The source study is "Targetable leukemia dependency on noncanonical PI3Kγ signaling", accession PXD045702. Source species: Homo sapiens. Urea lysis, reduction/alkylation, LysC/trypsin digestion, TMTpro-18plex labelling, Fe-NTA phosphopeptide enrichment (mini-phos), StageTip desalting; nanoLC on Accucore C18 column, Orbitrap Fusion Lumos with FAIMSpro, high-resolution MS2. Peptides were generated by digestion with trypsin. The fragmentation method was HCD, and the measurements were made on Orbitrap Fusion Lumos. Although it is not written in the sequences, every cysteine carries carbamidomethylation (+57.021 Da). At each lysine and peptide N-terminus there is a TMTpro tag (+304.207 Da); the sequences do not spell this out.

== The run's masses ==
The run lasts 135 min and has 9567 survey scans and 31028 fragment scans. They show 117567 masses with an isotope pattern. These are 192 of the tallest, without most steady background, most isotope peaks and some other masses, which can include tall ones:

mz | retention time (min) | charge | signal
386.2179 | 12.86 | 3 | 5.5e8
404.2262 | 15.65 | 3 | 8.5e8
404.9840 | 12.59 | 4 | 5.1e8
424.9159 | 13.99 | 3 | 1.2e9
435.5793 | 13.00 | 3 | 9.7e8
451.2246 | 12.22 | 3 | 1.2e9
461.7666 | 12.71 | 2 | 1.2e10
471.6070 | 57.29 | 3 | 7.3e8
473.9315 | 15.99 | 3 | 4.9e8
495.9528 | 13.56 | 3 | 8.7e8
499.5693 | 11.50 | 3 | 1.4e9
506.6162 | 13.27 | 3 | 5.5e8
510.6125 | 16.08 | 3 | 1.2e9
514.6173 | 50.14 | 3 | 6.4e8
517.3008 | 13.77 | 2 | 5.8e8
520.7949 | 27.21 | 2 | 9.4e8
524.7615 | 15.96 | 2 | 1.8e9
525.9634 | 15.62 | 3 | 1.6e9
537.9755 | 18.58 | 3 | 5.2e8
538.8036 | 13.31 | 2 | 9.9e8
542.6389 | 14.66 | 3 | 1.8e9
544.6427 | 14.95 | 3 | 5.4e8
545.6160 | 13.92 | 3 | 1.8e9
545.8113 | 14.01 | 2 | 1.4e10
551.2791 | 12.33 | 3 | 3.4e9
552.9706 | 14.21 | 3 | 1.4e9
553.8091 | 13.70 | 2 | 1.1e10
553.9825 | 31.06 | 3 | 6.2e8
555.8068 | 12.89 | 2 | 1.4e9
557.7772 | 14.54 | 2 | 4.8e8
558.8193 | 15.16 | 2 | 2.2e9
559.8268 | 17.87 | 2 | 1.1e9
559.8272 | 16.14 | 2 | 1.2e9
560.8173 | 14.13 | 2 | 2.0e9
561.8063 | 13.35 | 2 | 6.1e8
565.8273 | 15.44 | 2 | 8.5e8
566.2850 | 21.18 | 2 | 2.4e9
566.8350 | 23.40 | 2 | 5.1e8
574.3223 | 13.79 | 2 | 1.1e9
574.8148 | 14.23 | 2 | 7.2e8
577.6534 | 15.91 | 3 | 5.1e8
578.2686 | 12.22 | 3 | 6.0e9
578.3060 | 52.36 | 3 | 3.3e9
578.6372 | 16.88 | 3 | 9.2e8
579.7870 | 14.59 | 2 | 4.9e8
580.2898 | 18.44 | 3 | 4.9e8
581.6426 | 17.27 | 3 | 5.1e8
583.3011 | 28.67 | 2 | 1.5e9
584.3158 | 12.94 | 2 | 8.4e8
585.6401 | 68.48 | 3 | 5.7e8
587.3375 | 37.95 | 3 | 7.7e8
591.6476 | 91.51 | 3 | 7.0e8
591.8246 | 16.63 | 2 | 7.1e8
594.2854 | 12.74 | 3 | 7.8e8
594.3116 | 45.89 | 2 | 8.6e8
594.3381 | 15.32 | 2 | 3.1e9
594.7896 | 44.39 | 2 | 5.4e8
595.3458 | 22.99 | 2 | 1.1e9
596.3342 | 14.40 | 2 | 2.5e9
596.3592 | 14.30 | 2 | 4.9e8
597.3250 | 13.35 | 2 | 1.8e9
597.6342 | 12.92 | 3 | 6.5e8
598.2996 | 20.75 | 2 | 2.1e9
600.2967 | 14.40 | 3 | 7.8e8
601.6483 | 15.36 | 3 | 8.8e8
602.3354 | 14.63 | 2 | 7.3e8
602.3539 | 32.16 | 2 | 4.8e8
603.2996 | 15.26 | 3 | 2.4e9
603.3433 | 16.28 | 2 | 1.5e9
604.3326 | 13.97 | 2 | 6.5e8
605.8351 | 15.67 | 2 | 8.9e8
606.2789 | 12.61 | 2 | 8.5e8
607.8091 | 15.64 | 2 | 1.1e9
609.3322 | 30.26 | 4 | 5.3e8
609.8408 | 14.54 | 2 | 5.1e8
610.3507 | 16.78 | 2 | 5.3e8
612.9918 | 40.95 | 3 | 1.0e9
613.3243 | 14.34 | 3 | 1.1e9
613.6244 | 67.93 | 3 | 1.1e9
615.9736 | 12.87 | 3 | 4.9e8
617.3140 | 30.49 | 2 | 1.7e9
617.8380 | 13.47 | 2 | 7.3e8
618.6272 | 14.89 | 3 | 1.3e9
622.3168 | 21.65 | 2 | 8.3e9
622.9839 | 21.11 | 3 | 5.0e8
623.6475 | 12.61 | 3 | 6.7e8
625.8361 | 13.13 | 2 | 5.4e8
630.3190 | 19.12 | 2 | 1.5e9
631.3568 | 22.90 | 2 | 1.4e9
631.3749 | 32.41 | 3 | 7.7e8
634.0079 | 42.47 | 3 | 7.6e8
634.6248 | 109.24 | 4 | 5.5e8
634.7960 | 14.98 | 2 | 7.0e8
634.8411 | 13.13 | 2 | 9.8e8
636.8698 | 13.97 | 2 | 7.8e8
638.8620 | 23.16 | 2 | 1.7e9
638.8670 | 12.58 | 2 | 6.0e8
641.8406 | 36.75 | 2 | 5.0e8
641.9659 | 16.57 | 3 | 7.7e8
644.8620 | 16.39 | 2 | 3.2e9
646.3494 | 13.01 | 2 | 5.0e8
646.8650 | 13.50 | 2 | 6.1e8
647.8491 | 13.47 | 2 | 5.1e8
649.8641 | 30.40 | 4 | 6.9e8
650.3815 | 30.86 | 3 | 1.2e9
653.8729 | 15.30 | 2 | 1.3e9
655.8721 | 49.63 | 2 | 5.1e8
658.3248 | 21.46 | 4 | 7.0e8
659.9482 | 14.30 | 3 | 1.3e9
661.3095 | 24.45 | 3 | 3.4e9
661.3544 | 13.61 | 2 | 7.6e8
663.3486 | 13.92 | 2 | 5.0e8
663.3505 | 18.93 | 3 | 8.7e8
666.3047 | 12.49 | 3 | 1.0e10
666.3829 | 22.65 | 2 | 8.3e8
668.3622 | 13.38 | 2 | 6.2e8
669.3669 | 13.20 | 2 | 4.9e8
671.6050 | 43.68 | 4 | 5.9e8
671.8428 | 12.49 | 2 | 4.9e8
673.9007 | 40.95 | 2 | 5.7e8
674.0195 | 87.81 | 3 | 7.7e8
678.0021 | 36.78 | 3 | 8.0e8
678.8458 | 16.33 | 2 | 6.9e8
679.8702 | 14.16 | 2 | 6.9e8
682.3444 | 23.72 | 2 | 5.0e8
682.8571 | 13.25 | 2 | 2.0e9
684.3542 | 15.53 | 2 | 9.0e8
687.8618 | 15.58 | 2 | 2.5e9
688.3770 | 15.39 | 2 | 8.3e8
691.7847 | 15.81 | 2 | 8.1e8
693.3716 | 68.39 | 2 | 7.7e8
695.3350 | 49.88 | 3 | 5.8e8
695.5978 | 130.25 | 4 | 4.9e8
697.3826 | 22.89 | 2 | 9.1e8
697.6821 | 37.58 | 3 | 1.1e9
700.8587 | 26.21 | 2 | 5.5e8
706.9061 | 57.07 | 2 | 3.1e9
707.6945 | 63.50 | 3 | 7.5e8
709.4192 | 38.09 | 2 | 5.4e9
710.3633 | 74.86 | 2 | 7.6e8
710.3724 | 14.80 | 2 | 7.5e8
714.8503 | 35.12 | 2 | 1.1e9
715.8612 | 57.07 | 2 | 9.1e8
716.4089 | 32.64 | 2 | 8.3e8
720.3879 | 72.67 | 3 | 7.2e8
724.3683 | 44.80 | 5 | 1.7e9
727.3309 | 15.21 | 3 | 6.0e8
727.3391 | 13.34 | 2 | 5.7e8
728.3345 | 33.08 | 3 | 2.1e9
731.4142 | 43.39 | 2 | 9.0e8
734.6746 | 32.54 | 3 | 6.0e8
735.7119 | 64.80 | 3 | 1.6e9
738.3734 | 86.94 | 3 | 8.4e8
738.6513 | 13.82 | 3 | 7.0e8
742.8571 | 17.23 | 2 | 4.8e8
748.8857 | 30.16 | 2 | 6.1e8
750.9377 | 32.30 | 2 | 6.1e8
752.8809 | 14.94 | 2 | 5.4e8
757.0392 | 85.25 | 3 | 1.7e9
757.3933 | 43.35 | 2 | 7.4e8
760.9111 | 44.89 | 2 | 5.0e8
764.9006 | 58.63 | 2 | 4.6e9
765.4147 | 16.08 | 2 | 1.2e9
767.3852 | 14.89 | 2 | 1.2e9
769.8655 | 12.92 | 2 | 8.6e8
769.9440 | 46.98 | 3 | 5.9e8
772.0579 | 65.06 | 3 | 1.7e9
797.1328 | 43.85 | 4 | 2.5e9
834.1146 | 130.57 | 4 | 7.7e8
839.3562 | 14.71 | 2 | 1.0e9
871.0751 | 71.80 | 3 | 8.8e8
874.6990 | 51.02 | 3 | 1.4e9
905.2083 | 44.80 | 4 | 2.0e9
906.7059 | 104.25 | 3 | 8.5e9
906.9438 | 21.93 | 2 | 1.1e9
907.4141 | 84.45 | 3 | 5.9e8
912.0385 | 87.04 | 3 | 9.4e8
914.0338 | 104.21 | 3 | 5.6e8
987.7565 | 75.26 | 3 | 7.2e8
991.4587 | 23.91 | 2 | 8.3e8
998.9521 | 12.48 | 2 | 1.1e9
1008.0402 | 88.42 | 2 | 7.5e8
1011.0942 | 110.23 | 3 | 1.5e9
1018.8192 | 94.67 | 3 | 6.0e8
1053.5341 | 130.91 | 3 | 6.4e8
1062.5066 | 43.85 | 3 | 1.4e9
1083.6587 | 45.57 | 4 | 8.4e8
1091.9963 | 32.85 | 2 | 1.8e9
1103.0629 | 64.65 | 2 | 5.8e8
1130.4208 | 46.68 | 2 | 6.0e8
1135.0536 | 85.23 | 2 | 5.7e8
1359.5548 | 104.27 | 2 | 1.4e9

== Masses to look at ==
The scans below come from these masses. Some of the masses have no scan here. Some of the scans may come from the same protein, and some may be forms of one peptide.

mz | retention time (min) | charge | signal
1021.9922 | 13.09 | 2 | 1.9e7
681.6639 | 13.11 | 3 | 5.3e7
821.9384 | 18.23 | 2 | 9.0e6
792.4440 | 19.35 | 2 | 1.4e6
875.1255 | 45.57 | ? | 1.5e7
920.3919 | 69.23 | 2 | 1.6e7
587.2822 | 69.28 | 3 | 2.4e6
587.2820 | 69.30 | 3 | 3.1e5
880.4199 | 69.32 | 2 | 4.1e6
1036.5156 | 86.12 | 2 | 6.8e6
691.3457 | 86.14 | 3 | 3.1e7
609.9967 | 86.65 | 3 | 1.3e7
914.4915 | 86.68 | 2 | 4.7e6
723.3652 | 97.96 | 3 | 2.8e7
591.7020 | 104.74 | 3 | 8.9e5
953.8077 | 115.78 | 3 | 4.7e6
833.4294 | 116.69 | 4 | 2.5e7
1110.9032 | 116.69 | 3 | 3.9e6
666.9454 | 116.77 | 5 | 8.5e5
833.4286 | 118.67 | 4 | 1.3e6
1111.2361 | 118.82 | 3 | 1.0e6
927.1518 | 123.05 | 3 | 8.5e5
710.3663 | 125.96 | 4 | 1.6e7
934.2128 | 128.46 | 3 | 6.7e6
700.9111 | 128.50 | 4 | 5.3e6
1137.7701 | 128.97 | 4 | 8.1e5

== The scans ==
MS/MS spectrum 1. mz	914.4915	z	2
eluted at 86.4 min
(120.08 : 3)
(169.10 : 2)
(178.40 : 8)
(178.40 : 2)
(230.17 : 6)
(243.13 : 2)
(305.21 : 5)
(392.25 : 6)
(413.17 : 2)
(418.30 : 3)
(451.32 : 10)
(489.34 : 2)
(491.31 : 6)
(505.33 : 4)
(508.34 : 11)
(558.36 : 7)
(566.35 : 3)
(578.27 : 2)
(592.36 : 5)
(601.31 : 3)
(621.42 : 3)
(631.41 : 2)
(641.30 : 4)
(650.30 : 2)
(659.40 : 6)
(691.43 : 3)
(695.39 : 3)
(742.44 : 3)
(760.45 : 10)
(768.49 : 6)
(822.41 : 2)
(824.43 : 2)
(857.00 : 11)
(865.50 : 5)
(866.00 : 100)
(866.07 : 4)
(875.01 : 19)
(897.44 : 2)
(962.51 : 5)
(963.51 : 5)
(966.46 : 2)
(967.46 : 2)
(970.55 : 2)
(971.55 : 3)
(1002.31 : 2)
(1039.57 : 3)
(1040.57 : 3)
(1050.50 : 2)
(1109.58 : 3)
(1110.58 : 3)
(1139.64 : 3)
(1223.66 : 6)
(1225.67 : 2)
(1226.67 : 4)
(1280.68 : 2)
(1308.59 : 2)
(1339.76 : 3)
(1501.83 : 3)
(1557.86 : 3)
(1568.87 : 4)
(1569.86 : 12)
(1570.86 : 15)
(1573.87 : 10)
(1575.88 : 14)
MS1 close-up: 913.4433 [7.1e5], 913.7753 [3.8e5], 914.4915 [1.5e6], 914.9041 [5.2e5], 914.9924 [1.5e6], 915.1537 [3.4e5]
Assignment: SLSVS(ph)SDFLGK, 95%
Protein: Girdin (CCDC88A, Q3V6T2)
Interpreted peaks:
  120.08 immonium F
  305.21 tag ion
  392.25 b1
  451.32 y1
  491.31 y2-NH3
  505.33 b2
  508.34 y2
  592.36 b3
  621.42 y3
  691.43 b4
  760.45 b5-H3PO4
  768.49 y4
  865.50 prec-H3PO4^2+
  962.51 b7-H3PO4
  963.51 b7-H3PO4 iso1
  970.55 y6
  1039.57 y7-H3PO4
  1040.57 y7-H3PO4 iso1
  1109.58 b8-H3PO4
  1110.58 b8-H3PO4 iso1
  1225.67 y9-H3PO4

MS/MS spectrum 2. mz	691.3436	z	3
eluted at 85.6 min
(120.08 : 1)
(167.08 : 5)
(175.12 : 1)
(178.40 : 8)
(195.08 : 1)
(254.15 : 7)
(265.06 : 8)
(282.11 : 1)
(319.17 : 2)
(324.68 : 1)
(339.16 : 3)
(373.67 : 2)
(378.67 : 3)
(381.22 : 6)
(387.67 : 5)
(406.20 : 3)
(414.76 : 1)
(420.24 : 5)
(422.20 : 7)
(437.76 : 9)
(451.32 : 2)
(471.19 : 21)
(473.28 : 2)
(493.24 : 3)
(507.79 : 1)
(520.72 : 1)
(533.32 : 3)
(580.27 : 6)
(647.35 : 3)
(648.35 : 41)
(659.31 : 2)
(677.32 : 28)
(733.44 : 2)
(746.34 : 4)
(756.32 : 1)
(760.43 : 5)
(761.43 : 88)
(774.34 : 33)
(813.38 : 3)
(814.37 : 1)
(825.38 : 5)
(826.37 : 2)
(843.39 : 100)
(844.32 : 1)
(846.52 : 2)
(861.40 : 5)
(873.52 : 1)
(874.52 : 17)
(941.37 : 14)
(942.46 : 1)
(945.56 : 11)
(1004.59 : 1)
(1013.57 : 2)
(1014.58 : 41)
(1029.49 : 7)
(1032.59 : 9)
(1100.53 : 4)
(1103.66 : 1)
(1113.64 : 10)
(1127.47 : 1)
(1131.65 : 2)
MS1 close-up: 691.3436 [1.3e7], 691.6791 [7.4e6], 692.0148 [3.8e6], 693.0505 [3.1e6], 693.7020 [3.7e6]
Assignment: DLDLLASVPS(ph)PSSSGSR, 99%
Protein: Stromal membrane-associated protein 2 (SMAP2, Q8WU79)
Interpreted peaks:
  175.12 y1
  265.06 int. PS(ph)
  319.17 y3
  339.16 y7^2+
  373.67 y8-H3PO4^2+
  406.20 y4
  420.24 b1
  422.20 y9-H3PO4^2+
  471.19 y9^2+
  493.24 y5
  520.72 y10^2+
  533.32 b2
  580.27 y6
  648.35 b3
  659.31 y7-H2O
  677.32 y7
  733.44 a4
  746.34 y8-H3PO4
  761.43 b4
  843.39 y9-H3PO4
  844.32 y8
  846.52 a5
  874.52 b5
  941.37 y9
  942.46 y10-H3PO4
  945.56 b6
  1004.59 a7
  1014.58 b7-H2O
  1029.49 y11-H3PO4
  1032.59 b7
  1100.53 y12-H3PO4
  1103.66 a8
  1113.64 b8-H2O
  1127.47 y11
  1131.65 b8

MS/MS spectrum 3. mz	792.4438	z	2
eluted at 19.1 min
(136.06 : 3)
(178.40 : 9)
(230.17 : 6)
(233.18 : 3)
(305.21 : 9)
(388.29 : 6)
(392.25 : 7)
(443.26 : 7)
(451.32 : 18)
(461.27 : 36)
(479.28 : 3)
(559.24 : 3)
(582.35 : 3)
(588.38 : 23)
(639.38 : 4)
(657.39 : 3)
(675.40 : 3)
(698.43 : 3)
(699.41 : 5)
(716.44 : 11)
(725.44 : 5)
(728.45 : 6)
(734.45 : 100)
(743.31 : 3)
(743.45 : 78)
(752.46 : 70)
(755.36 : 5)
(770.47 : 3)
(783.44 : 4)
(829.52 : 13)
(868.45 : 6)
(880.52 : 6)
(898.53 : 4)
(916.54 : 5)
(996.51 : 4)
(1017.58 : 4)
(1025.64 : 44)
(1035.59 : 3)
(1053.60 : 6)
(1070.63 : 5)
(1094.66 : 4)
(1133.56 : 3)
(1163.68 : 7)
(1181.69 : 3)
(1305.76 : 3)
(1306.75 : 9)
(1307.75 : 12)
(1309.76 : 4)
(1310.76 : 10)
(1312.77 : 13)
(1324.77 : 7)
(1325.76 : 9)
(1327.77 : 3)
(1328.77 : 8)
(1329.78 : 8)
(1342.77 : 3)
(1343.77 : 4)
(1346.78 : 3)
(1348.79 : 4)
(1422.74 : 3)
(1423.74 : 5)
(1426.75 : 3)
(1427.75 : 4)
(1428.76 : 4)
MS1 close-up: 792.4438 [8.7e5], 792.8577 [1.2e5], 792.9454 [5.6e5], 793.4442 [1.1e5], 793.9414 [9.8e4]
Assignment: SS(ph)PVLQHK, 99%
Protein: Girdin (CCDC88A, Q3V6T2)
Interpreted peaks:
  305.21 tag ion
  392.25 b1
  451.32 y1
  461.27 b2-H3PO4
  559.24 b2
  588.38 y2
  657.39 b4-H3PO4
  698.43 y3-H2O
  699.41 y3-NH3
  716.44 y3
  743.45 prec-H3PO4^2+
  755.36 b4
  770.47 b5-H3PO4
  783.44 prec-H2O^2+
  829.52 y4
  868.45 b5
  898.53 b6-H3PO4
  996.51 b6
  1025.64 y6
  1035.59 b7-H3PO4
  1094.66 y7-H3PO4
  1133.56 b7

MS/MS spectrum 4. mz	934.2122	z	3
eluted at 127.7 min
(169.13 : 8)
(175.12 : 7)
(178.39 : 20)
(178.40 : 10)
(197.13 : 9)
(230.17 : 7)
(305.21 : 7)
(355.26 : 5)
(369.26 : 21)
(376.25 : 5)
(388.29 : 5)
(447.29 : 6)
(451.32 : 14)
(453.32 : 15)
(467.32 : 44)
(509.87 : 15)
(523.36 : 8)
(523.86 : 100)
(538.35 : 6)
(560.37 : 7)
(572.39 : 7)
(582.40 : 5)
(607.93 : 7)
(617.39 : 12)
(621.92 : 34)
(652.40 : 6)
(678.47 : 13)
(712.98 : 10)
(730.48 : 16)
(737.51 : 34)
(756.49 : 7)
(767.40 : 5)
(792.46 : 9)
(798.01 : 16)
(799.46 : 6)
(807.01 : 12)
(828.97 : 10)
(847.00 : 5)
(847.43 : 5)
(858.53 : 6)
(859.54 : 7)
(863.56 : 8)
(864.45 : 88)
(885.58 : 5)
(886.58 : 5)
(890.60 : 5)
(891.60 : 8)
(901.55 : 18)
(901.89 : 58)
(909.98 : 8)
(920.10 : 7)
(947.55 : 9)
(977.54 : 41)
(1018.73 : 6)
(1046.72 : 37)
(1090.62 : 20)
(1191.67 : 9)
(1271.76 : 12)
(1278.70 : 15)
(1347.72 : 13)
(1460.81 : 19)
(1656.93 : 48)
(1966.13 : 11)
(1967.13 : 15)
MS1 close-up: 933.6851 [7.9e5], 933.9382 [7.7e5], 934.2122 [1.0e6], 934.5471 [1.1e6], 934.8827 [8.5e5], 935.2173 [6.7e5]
Assignment: KPVIPVLS(ph)STILPSTYQIR, 99%
Protein: Phosphoinositide 3-kinase regulatory subunit 4 (PIK3R4, Q99570)
Interpreted peaks:
  169.13 int. PV-CO
  175.12 y1
  197.13 int. PV
  305.21 tag ion
  369.26 b1^2+
  467.32 b3^2+
  523.86 b4^2+
  572.39 b5^2+
  621.92 b6^2+
  678.47 b7^2+
  712.98 b8-H3PO4^2+
  737.51 b1
  756.49 b9-H3PO4^2+
  767.40 y6
  807.01 b10-H3PO4^2+
  828.97 y15-H3PO4^2+
  847.00 b10-H2O^2+
  847.43 y7-NH3
  863.56 b11-H3PO4^2+
  864.45 y7
  901.55 prec-H3PO4^3+
  920.10 b12-H3PO4^2+
  977.54 y8
  1018.73 a4
  1046.72 b4
  1090.62 y9
  1191.67 y10
  1278.70 y11
  1347.72 y12-H3PO4
  1460.81 y13-H3PO4
  1656.93 y15-H3PO4
  1966.13 y18-H3PO4
  1967.13 y18-H3PO4 iso1

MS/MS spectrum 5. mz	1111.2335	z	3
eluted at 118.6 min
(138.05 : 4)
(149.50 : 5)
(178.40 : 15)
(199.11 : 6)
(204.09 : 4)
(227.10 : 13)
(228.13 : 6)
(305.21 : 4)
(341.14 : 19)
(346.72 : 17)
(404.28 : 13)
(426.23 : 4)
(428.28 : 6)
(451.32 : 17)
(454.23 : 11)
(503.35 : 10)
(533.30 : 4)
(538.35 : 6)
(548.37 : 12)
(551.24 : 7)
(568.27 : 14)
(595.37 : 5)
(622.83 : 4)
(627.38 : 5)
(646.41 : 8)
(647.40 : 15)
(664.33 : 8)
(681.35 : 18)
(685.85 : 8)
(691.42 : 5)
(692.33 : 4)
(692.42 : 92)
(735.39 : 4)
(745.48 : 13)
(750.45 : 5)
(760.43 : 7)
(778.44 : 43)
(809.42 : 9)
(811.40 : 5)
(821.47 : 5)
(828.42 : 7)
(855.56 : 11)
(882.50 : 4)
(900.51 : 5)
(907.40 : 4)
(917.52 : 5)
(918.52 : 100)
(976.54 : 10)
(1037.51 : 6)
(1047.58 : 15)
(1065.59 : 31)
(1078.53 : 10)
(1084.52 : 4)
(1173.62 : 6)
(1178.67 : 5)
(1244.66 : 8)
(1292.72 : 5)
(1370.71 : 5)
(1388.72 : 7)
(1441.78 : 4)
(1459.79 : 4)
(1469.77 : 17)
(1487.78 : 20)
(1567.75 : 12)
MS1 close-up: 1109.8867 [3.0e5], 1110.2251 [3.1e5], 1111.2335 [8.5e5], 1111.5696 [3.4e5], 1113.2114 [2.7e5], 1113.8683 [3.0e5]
Assignment: VVGSMPTAGS(ph)AGSVPEN(deam)LNLFPEPGSK, 80%; VVGSMPTAGS(ph)AGSVPENLNLFPEPGSK via the M+1 peak, 5%; none of these, 15%
The 1 Da shift has two readings: isotope or deamidation.
Protein: Stromal membrane-associated protein 2 (SMAP2, Q8WU79)
Interpreted peaks for the first candidate:
  199.11 int. PT
  227.10 int. PE
  228.13 int. LN
  305.21 tag ion
  346.72 y4^2+
  404.28 b1
  451.32 y1
  503.35 b2
  533.30 y7^2+
  538.35 y2
  595.37 y3
  647.40 b4
  692.42 y4
  750.45 a5
  760.43 b5-H2O
  778.44 b5
  821.47 y5
  900.51 y6-H2O
  918.52 y6
  976.54 b7
  1047.58 b8
  1065.59 y7
  1173.62 b10-H3PO4
  1178.67 y8
  1244.66 b11-H3PO4
  1292.72 y9
  1388.72 b13-H3PO4
  1487.78 b14-H3PO4
  1567.75 b14-H2O

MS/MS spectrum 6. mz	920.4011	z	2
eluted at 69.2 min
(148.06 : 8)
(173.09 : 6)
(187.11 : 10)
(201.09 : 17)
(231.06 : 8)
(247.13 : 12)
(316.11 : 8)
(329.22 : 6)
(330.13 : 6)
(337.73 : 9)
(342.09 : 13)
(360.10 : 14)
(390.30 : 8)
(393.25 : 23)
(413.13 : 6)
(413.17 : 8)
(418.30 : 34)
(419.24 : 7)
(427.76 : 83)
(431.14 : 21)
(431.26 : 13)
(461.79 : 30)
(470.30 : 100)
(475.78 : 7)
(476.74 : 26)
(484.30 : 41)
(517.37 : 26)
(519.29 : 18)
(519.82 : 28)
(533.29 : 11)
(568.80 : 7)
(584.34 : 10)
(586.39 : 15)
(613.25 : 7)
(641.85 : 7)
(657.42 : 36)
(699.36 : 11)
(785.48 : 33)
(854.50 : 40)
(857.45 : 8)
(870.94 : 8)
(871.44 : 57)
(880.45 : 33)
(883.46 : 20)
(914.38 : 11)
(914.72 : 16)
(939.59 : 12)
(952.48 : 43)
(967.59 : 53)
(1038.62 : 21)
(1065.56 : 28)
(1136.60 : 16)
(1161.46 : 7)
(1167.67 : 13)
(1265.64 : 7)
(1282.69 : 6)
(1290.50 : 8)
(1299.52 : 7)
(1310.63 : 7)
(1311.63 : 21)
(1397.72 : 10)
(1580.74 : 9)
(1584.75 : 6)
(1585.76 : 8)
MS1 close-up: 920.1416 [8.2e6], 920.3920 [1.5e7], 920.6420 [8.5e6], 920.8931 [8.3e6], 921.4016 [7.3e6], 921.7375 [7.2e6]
Assignment: IVS(ph)AQS(ph)LAEDDVE, 99%
Protein: Mitochondrial import receptor subunit TOM20 homolog (TOMM20, Q15388)
Interpreted peaks:
  148.06 y1
  247.13 y2
  316.11 int. AED
  330.13 int. DDV
  342.09 int. EDD-H2O
  360.10 int. EDD
  390.30 a1
  418.30 b1
  431.14 int. AEDD
  517.37 b2
  586.39 b3-H3PO4
  657.42 b4-H3PO4
  785.48 b5-H3PO4
  883.46 b5
  952.48 b6-H3PO4
  1065.56 b7-H3PO4
  1136.60 b8-H3PO4
  1265.64 b9-H3PO4

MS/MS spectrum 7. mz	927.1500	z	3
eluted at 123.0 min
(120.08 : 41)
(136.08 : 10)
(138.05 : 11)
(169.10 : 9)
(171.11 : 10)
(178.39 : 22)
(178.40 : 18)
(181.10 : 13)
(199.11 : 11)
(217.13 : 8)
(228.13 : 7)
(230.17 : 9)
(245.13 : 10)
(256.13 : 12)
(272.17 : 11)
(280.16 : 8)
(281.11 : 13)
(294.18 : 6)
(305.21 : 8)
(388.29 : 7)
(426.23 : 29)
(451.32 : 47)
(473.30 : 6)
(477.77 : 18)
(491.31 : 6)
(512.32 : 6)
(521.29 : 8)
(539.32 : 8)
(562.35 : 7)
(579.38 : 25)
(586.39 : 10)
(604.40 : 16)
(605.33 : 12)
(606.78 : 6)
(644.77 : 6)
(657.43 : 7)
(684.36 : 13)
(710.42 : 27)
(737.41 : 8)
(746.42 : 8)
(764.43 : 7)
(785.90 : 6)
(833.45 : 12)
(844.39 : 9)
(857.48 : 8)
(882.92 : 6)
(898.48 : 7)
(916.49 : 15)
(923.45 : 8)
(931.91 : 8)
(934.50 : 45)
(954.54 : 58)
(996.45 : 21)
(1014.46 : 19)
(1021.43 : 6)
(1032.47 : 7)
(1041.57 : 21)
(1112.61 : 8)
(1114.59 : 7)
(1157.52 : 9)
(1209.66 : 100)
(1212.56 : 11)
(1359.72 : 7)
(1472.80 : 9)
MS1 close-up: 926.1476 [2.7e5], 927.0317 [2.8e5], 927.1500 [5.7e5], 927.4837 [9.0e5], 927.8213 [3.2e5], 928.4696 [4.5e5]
Assignment: SVLCST(ph)PTINIPASPFMQK, 35%; S(ph)VLCSTPTINIPASPFMQK, 30%; SVLCS(ph)TPTINIPASPFMQK, 30%
Localization is not certain.
Protein: Lymphokine-activated killer T-cell-originated protein kinase (PBK, Q96KB5)
Interpreted peaks for the first candidate:
  120.08 immonium F
  169.10 int. PA
  171.11 int. PT-CO
  181.10 int. PT-H2O
  199.11 int. PT
  217.13 int. PF-CO
  228.13 int. IN
  245.13 int. PF
  256.13 int. PAS
  305.21 tag ion
  426.23 int. PTIN
  451.32 y1
  473.30 b2-H2O
  477.77 y5^2+
  491.31 b2
  521.29 y6^2+
  539.32 int. PTINI
  562.35 y2-NH3
  579.38 y2
  586.39 b3-H2O
  604.40 b3
  605.33 y8^2+
  710.42 y3
  746.42 b4-H2O
  764.43 b4
  833.45 b5-H2O
  857.48 y4
  934.50 b6-H3PO4
  954.54 y5
  1014.46 b6-H2O
  1032.47 b6
  1041.57 y6
  1112.61 y7
  1209.66 y8
  1212.56 b8-H2O
  1359.72 b10-H3PO4
  1472.80 b11-H3PO4

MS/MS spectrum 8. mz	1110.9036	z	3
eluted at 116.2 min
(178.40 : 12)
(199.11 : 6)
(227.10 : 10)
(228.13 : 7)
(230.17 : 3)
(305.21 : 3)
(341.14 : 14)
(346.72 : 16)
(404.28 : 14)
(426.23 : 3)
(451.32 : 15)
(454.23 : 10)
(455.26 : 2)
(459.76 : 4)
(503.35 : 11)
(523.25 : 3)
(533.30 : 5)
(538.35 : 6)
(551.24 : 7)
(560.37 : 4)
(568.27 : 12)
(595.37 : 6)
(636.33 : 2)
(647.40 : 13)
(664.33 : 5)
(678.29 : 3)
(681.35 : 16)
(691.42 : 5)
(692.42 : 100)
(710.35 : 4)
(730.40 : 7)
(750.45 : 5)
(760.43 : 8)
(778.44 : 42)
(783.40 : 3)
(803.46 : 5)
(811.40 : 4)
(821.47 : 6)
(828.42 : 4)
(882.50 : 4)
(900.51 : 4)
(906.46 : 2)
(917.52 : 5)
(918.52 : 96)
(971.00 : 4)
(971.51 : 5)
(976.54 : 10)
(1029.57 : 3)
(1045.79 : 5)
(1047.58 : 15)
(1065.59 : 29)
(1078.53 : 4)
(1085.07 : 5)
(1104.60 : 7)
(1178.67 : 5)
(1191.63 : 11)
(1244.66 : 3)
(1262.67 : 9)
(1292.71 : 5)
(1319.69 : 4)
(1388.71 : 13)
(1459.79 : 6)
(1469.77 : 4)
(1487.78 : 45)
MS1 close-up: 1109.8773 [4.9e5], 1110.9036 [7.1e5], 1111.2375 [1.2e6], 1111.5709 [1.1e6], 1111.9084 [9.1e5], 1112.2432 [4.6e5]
Assignment: VVGSMPTAGSAGS(ph)VPENLNLFPEPGSK, 98%
Protein: Stromal membrane-associated protein 2 (SMAP2, Q8WU79)
Interpreted peaks:
  199.11 int. PT
  227.10 int. PE
  228.13 int. NL
  305.21 tag ion
  341.14 int. PEN
  346.72 y4^2+
  404.28 b1
  451.32 y1
  454.23 int. PENL
  455.26 int. NLNL
  459.76 y6^2+
  503.35 b2
  533.30 y7^2+
  538.35 y2
  560.37 b3
  568.27 int. PENLN
  595.37 y3
  647.40 b4
  681.35 int. PENLNL
  692.42 y4
  750.45 a5
  778.44 b5
  803.46 y5-H2O
  821.47 y5
  900.51 y6-H2O
  918.52 y6
  976.54 b7
  1029.57 b8-H2O
  1047.58 b8
  1065.59 y7
  1104.60 b9
  1178.67 y8
  1191.63 b10
  1244.66 b11-H2O
  1262.67 b11
  1292.71 y9
  1319.69 b12
  1388.71 b13-H3PO4
  1487.78 b14-H3PO4

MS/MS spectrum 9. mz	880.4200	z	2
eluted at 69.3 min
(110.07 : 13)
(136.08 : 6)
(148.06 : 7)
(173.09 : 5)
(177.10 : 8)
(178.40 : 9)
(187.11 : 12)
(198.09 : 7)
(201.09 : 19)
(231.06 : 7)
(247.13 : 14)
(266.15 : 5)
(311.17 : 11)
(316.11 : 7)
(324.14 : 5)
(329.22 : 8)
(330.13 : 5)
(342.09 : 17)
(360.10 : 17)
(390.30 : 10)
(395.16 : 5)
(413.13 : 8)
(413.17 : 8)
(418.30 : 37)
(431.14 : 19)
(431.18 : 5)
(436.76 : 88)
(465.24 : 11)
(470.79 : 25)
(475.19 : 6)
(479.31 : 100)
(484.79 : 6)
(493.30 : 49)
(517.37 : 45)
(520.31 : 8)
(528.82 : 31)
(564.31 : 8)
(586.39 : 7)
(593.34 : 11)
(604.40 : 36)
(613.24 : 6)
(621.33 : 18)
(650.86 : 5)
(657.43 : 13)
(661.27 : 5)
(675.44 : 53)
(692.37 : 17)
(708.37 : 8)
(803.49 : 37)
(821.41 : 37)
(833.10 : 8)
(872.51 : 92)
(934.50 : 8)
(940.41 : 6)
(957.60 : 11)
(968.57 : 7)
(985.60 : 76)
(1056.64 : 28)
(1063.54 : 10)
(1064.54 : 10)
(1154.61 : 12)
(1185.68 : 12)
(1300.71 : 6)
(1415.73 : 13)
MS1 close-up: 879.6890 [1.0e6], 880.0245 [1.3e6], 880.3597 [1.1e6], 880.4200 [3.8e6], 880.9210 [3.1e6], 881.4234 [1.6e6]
Relative to scan 6, this peptide measures about 79.96 Da lighter. Shared peaks include that scan's b1, b2, y1 and y2. Shifted by that mass: scan 6's b5 to 803.49.
Assignment: IVSAQS(ph)LAEDDVE, 99%
Protein: Mitochondrial import receptor subunit TOM20 homolog (TOMM20, Q15388)
Interpreted peaks:
  148.06 y1
  173.09 int. AE-CO
  187.11 int. VS
  201.09 int. AE
  231.06 int. DD
  247.13 y2
  316.11 int. AED
  330.13 int. DDV
  342.09 int. EDD-H2O
  360.10 int. EDD
  390.30 a1
  418.30 b1
  431.14 int. AEDD
  517.37 b2
  586.39 b3-H2O
  604.40 b3
  657.43 b4-H2O
  675.44 b4
  803.49 b5
  872.51 b6-H3PO4
  985.60 b7-H3PO4
  1056.64 b8-H3PO4
  1154.61 b8
  1185.68 b9-H3PO4
  1300.71 b10-H3PO4
  1415.73 b11-H3PO4

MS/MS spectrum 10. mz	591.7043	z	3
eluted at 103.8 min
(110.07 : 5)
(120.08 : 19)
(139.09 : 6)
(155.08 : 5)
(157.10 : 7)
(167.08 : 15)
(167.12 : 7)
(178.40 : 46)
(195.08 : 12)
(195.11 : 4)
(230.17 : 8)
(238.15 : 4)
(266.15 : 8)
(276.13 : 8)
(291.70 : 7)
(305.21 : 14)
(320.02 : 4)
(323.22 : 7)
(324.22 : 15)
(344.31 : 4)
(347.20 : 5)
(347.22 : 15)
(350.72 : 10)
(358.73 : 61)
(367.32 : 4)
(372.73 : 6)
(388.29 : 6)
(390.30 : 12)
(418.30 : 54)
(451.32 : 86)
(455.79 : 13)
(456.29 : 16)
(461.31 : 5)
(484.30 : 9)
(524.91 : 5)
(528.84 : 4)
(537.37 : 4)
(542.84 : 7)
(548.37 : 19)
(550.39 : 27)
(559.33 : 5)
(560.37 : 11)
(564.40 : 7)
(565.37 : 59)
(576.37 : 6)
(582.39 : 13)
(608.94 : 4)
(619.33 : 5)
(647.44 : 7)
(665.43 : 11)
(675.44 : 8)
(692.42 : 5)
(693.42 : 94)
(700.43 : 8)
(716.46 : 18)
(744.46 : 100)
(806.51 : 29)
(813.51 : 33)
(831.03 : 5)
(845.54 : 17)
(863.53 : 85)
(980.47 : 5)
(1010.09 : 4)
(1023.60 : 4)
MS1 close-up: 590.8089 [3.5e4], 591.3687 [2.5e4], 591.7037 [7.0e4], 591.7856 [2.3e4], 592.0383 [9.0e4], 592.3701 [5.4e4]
Assignment: LFQLGPPS(-h2o)PVK, 90%
Protein: Securin (PTTG1, O95997) (or a close relative)
Interpreted peaks:
  120.08 immonium F
  139.09 int. PS(-h2o)-CO
  155.08 int. GP
  167.08 int. PS(-h2o)
  167.12 int. PP-CO
  195.11 int. PP
  266.15 int. S(-h2o)PV
  276.13 int. FQ
  305.21 tag ion
  324.22 y3^2+
  358.73 y4^2+
  390.30 a1
  418.30 b1
  451.32 y1
  455.79 y6^2+
  484.30 y7^2+
  537.37 a2
  550.39 y2
  565.37 b2
  647.44 y3
  665.43 a3
  693.42 b3
  716.46 y4
  806.51 b4
  813.51 y5
  863.53 b5

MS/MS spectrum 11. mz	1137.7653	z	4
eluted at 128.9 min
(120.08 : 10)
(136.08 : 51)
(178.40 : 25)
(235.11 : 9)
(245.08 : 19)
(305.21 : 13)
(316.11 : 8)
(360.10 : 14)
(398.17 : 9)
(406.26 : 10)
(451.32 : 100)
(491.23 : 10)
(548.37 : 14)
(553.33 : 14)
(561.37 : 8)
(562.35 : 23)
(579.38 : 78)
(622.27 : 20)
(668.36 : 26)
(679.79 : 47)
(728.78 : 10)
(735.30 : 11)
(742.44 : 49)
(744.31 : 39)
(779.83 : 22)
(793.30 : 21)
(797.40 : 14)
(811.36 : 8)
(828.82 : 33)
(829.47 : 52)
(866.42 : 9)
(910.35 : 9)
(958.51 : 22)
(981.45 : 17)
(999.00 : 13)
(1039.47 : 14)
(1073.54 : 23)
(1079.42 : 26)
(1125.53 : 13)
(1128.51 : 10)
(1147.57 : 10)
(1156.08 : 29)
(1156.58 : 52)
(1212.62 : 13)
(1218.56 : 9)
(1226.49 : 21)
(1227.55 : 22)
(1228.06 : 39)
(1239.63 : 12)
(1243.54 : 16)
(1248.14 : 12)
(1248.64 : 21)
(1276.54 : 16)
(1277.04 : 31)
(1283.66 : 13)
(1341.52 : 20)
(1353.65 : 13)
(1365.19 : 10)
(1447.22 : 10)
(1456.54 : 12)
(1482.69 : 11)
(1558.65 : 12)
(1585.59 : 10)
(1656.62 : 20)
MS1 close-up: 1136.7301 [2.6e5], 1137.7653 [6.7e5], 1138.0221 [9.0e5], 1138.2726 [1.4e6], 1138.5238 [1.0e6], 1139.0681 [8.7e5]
Assignment: TFDES(ph)DFDDEAYYAALGTRPPINMEELDESYQK, 99%
Protein: Lymphokine-activated killer T-cell-originated protein kinase (PBK, Q96KB5)
Interpreted peaks:
  120.08 immonium F
  136.08 immonium Y
  235.11 int. AY
  245.08 int. DE
  305.21 tag ion
  316.11 int. DEA
  360.10 int. DDE
  398.17 int. AYY
  406.26 b1
  451.32 y1
  553.33 b2
  561.37 y2-H2O
  562.35 y2-NH3
  579.38 y2
  668.36 b3
  742.44 y3
  797.40 b4
  829.47 y4
  866.42 b5-H3PO4
  958.51 y5
  981.45 b6-H3PO4
  999.00 y14^2+
  1073.54 y6
  1079.42 b6
  1128.51 b7-H3PO4
  1147.57 y17-NH3^2+
  1156.08 y17^2+
  1156.58 y17^2+ iso1
  1212.62 y18^2+
  1226.49 b7
  1227.55 b19-H3PO4^2+
  1228.06 b19-H3PO4^2+ iso1
  1239.63 y19-NH3^2+
  1243.54 b8-H3PO4
  1248.14 y19^2+
  1248.64 y19^2+ iso1
  1276.54 b19^2+
  1277.04 b19^2+ iso1
  1283.66 y20^2+
  1341.52 b8
  1365.19 y21^2+
  1456.54 b9
  1558.65 b11-H3PO4
  1585.59 b10
  1656.62 b11

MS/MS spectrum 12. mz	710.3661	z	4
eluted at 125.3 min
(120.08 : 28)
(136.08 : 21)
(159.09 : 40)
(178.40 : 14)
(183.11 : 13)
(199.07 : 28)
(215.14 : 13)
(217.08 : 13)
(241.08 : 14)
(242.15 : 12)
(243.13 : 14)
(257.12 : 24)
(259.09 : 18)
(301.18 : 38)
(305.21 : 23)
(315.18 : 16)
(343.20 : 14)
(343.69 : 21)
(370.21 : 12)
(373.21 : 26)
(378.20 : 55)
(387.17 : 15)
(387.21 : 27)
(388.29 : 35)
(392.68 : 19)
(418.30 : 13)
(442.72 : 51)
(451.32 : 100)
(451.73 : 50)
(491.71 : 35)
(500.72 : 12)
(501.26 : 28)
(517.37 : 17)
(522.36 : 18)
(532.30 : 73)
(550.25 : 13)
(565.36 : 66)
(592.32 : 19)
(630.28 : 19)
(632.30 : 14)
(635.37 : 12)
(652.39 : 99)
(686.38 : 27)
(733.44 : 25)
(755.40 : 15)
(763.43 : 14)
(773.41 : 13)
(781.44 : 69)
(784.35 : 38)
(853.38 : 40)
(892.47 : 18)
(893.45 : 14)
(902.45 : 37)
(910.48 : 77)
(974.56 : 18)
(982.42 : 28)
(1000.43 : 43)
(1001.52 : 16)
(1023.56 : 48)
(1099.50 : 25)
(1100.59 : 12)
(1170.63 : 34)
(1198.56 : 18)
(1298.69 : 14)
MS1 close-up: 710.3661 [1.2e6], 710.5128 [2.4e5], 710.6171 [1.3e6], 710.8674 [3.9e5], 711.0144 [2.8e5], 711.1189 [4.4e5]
Assignment: TGS(ph)PGSEVVTLQQFLEESNK, 95%
Protein: Girdin (CCDC88A, Q3V6T2)
Interpreted peaks:
  120.08 immonium F
  199.07 int. SE-H2O
  215.14 int. TL
  217.08 int. SE
  241.08 int. EE-H2O
  242.15 int. LQ
  243.13 int. LE
  257.12 int. QQ
  259.09 int. EE
  305.21 tag ion
  343.20 int. TLQ
  370.21 int. LQQ
  451.32 y1
  532.30 b3-H3PO4
  565.36 y2
  630.28 b3
  635.37 y3-NH3
  652.39 y3
  686.38 b5-H3PO4
  763.43 y4-H2O
  773.41 b6-H3PO4
  781.44 y4
  784.35 b5
  853.38 b6-H2O
  892.47 y5-H2O
  893.45 y5-NH3
  902.45 b7-H3PO4
  910.48 y5
  982.42 b7-H2O
  1000.43 b7
  1001.52 b8-H3PO4
  1023.56 y6
  1099.50 b8
  1100.59 b9-H3PO4
  1170.63 y7
  1198.56 b9
  1298.69 y8

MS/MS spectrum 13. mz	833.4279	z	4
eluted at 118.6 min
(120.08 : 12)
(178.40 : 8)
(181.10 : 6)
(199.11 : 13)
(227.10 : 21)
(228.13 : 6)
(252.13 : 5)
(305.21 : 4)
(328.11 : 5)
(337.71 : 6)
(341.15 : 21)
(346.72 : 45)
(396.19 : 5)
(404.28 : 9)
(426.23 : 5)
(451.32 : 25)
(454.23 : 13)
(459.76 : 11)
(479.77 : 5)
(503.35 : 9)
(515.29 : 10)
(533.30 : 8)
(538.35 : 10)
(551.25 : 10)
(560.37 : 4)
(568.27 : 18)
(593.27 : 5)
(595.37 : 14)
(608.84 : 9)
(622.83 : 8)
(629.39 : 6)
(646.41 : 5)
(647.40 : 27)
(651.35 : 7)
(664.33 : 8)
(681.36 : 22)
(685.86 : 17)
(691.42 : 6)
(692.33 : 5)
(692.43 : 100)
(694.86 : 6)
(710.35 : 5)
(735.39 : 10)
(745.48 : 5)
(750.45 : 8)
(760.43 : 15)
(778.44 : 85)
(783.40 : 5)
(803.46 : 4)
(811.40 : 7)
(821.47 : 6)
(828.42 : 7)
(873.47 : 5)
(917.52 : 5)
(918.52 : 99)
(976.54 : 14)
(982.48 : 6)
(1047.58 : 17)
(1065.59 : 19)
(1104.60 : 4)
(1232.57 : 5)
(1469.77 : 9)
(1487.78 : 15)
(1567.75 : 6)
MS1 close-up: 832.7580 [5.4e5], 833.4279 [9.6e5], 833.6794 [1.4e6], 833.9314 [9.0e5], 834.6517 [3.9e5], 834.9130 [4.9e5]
Same neutral mass as scan 8, in a different charge state, but 2 min later. A modification may sit on another residue here, which would move the fragments between the two sites. Shared peaks include that scan's y3, y4, y4^2+, y5, y6, y6^2+, y7 and y7^2+.
Assignment: VVGSMPTAGS(ph)AGSVPENLNLFPEPGSK, 95%
Protein: Stromal membrane-associated protein 2 (SMAP2, Q8WU79)
Interpreted peaks:
  120.08 immonium F
  181.10 int. PT-H2O
  199.11 int. PT
  227.10 int. PE
  228.13 int. NL
  305.21 tag ion
  337.71 y4-H2O^2+
  341.15 int. PEN
  346.72 y4^2+
  404.28 b1
  451.32 y1
  454.23 int. PENL
  459.76 y6^2+
  503.35 b2
  533.30 y7^2+
  538.35 y2
  560.37 b3
  568.27 int. PENLN
  595.37 y3
  629.39 b4-H2O
  647.40 b4
  681.36 int. PENLNL
  692.43 y4
  750.45 a5
  778.44 b5
  803.46 y5-H2O
  821.47 y5
  873.47 y13^2+
  918.52 y6
  976.54 b7
  1047.58 b8
  1065.59 y7
  1104.60 b9
  1487.78 b14-H3PO4
  1567.75 b14-H2O

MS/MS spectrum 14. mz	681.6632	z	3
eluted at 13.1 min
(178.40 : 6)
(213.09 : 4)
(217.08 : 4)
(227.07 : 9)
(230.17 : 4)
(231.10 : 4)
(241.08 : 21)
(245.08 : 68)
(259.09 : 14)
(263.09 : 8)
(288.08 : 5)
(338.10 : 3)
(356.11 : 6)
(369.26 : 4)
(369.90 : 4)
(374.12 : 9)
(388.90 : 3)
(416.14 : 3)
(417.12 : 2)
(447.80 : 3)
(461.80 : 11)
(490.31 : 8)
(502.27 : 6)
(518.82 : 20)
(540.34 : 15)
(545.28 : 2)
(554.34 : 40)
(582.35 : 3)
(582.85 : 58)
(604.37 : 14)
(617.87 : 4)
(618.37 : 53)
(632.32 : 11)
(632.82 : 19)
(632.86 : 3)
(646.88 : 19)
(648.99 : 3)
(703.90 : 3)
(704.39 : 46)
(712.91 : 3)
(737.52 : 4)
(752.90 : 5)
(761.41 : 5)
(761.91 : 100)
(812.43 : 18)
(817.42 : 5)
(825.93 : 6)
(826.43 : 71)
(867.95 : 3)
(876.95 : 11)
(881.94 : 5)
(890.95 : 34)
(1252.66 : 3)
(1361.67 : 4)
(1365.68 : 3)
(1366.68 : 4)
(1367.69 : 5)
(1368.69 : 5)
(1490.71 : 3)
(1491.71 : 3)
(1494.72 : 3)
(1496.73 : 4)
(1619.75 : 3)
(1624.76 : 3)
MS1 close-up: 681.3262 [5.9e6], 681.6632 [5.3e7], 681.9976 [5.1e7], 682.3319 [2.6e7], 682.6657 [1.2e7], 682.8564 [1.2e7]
Assignment: KGQGGAGAGDDEEED, 99%
Protein: Small ribosomal subunit protein uS4 (RPS9, P46781)
Interpreted peaks:
  231.10 int. EE-CO
  241.08 int. EE-H2O
  245.08 y2-H2O
  259.09 int. EE
  263.09 y2
  288.08 int. GDD
  369.26 b1^2+
  374.12 y3-H2O
  417.12 int. GDDE
  461.80 b3^2+
  490.31 b4^2+
  518.82 b5^2+
  554.34 b6^2+
  582.85 b7^2+
  618.37 b8^2+
  646.88 b9^2+
  704.39 b10^2+
  737.52 b1
  752.90 b11-H2O^2+
  761.91 b11^2+
  817.42 b12-H2O^2+
  826.43 b12^2+
  881.94 b13-H2O^2+
  890.95 b13^2+

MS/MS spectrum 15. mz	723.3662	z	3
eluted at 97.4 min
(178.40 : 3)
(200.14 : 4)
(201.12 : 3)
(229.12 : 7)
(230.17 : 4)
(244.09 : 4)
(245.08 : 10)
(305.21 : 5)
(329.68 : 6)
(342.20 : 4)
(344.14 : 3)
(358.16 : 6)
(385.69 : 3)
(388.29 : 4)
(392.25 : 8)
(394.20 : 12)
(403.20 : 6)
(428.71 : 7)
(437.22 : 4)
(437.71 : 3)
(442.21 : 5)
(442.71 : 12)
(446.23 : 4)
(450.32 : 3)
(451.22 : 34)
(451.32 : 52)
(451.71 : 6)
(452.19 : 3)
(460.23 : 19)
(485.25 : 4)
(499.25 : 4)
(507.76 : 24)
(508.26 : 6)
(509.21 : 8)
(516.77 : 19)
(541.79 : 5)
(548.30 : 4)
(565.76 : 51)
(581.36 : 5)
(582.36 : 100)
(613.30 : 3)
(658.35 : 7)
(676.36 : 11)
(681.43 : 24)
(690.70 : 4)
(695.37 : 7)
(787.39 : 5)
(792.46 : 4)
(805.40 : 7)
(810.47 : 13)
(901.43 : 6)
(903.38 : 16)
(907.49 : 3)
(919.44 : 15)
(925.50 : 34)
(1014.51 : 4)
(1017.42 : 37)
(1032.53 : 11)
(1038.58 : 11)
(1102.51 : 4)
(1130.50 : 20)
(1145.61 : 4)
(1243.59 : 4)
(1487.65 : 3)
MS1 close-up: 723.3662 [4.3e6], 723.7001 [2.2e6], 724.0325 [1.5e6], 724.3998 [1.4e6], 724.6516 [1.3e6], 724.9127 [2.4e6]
Assignment: SSS(ph)QENLLDEVMK, 60%; SS(ph)SQENLLDEVMK, 40%
Localization is not certain.
Protein: Girdin (CCDC88A, Q3V6T2)
Interpreted peaks for the first candidate:
  201.12 int. LD-CO
  229.12 int. LD
  244.09 int. EN
  245.08 int. DE
  305.21 tag ion
  342.20 int. LLD
  344.14 int. DEV
  358.16 int. LDE
  392.25 b1
  451.32 y1
  548.30 b3-H3PO4
  582.36 y2
  676.36 b4-H3PO4
  681.43 y3
  690.70 prec-H3PO4^3+
  792.46 y4-H2O
  805.40 b5-H3PO4
  810.47 y4
  903.38 b5
  907.49 y5-H2O
  919.44 b6-H3PO4
  925.50 y5
  1017.42 b6
  1032.53 b7-H3PO4
  1038.58 y6
  1102.51 a7
  1130.50 b7
  1145.61 b8-H3PO4
  1243.59 b8
  1487.65 b10

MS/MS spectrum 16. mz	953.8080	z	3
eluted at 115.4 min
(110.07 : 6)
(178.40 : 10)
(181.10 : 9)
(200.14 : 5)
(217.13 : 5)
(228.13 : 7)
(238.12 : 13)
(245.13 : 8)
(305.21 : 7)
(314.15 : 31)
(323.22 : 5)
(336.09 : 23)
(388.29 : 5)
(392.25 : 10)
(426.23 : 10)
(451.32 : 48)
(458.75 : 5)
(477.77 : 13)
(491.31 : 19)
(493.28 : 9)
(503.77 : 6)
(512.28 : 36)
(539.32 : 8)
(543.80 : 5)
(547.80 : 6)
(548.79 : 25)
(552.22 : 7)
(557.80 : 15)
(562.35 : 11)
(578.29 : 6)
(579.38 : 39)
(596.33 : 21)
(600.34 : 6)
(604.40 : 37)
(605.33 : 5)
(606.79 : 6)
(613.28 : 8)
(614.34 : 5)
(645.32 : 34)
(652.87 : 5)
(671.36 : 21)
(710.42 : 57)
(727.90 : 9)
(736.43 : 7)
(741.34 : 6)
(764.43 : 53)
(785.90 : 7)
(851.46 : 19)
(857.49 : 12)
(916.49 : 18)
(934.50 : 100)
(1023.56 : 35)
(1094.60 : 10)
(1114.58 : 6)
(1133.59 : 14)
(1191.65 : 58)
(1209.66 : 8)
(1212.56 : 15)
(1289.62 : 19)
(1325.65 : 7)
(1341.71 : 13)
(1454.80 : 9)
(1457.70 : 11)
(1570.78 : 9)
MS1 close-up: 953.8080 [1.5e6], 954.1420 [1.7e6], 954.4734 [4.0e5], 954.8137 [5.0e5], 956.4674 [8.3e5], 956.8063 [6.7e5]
Assignment: SVLCST(ph)PTINIPAS(ph)PFMQK, 98%
Protein: Lymphokine-activated killer T-cell-originated protein kinase (PBK, Q96KB5)
Interpreted peaks:
  200.14 int. IN-CO
  217.13 int. PF-CO
  228.13 int. IN
  245.13 int. PF
  305.21 tag ion
  336.09 int. PAS(ph)
  392.25 b1
  426.23 int. PTIN
  451.32 y1
  477.77 y5^2+
  491.31 b2
  512.28 y6-H3PO4^2+
  539.32 int. PTINI
  547.80 y7-H3PO4^2+
  562.35 y2-NH3
  579.38 y2
  596.33 y8-H3PO4^2+
  604.40 b3
  645.32 y8^2+
  652.87 y9-H3PO4^2+
  710.42 y3
  736.43 a4
  764.43 b4
  851.46 b5
  857.49 y4
  934.50 b6-H3PO4
  1023.56 y6-H3PO4
  1094.60 y7-H3PO4
  1191.65 y8-H3PO4
  1212.56 b8-H2O
  1289.62 y8
  1325.65 b9-H2O
  1457.70 b10
  1570.78 b11

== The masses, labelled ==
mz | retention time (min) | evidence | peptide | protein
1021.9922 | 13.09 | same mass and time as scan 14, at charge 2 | KGQGGAGAGDDEEED | RPS9
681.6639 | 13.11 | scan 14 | KGQGGAGAGDDEEED | RPS9
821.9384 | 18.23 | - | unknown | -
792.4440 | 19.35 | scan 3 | SS(ph)PVLQHK | CCDC88A
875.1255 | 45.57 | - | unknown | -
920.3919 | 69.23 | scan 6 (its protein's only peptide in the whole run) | IVS(ph)AQS(ph)LAEDDVE | TOMM20 (rests on one peptide)
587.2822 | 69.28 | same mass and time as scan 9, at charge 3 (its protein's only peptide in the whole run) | IVSAQS(ph)LAEDDVE | TOMM20 (rests on one peptide)
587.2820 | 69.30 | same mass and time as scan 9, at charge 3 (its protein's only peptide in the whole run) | IVSAQS(ph)LAEDDVE | TOMM20 (rests on one peptide)
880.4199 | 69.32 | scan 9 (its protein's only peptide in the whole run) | IVSAQS(ph)LAEDDVE | TOMM20 (rests on one peptide)
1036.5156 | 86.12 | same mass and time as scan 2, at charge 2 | DLDLLASVPS(ph)PSSSGSR | SMAP2
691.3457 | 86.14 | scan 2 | DLDLLASVPS(ph)PSSSGSR | SMAP2
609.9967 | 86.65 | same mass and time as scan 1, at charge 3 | SLSVS(ph)SDFLGK | CCDC88A
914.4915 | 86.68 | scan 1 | SLSVS(ph)SDFLGK | CCDC88A
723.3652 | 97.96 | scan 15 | SSS(ph)QENLLDEVMK (site uncertain) | CCDC88A
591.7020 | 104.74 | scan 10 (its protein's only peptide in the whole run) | LFQLGPPS(-h2o)PVK | PTTG1 (or a close relative) (rests on one peptide)
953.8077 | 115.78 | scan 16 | SVLCST(ph)PTINIPAS(ph)PFMQK | PBK
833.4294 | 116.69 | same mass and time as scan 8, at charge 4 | VVGSMPTAGSAGS(ph)VPENLNLFPEPGSK | SMAP2
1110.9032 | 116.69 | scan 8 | VVGSMPTAGSAGS(ph)VPENLNLFPEPGSK | SMAP2
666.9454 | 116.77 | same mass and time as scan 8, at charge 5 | VVGSMPTAGSAGS(ph)VPENLNLFPEPGSK | SMAP2
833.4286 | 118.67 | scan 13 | VVGSMPTAGS(ph)AGSVPENLNLFPEPGSK | SMAP2
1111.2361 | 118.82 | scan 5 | VVGSMPTAGS(ph)AGSVPEN(deam)LNLFPEPGSK (uncertain) | SMAP2
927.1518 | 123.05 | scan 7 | SVLCST(ph)PTINIPASPFMQK (site uncertain) | PBK
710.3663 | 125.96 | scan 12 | TGS(ph)PGSEVVTLQQFLEESNK | CCDC88A
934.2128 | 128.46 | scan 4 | KPVIPVLS(ph)STILPSTYQIR | PIK3R4
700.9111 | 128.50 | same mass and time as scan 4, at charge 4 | KPVIPVLS(ph)STILPSTYQIR | PIK3R4
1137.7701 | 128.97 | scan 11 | TFDES(ph)DFDDEAYYAALGTRPPINMEELDESYQK | PBK

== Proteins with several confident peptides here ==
- Scans 1, 3, 12 and 15: 4 peptides of Girdin (CCDC88A, Q3V6T2). These scans cover residues 1652-1659, 1673-1692 and 1700-1723 of its 1871 residues.
- Scans 2, 5, 8 and 13: 2 peptides of Stromal membrane-associated protein 2 (SMAP2, Q8WU79). These scans cover residues 210-226 and 228-254 of its 429 residues.
- Scans 7, 11 and 16: 2 peptides of Lymphokine-activated killer T-cell-originated protein kinase (PBK, Q96KB5). These scans cover residues 19-37 and 260-292 of its 322 residues.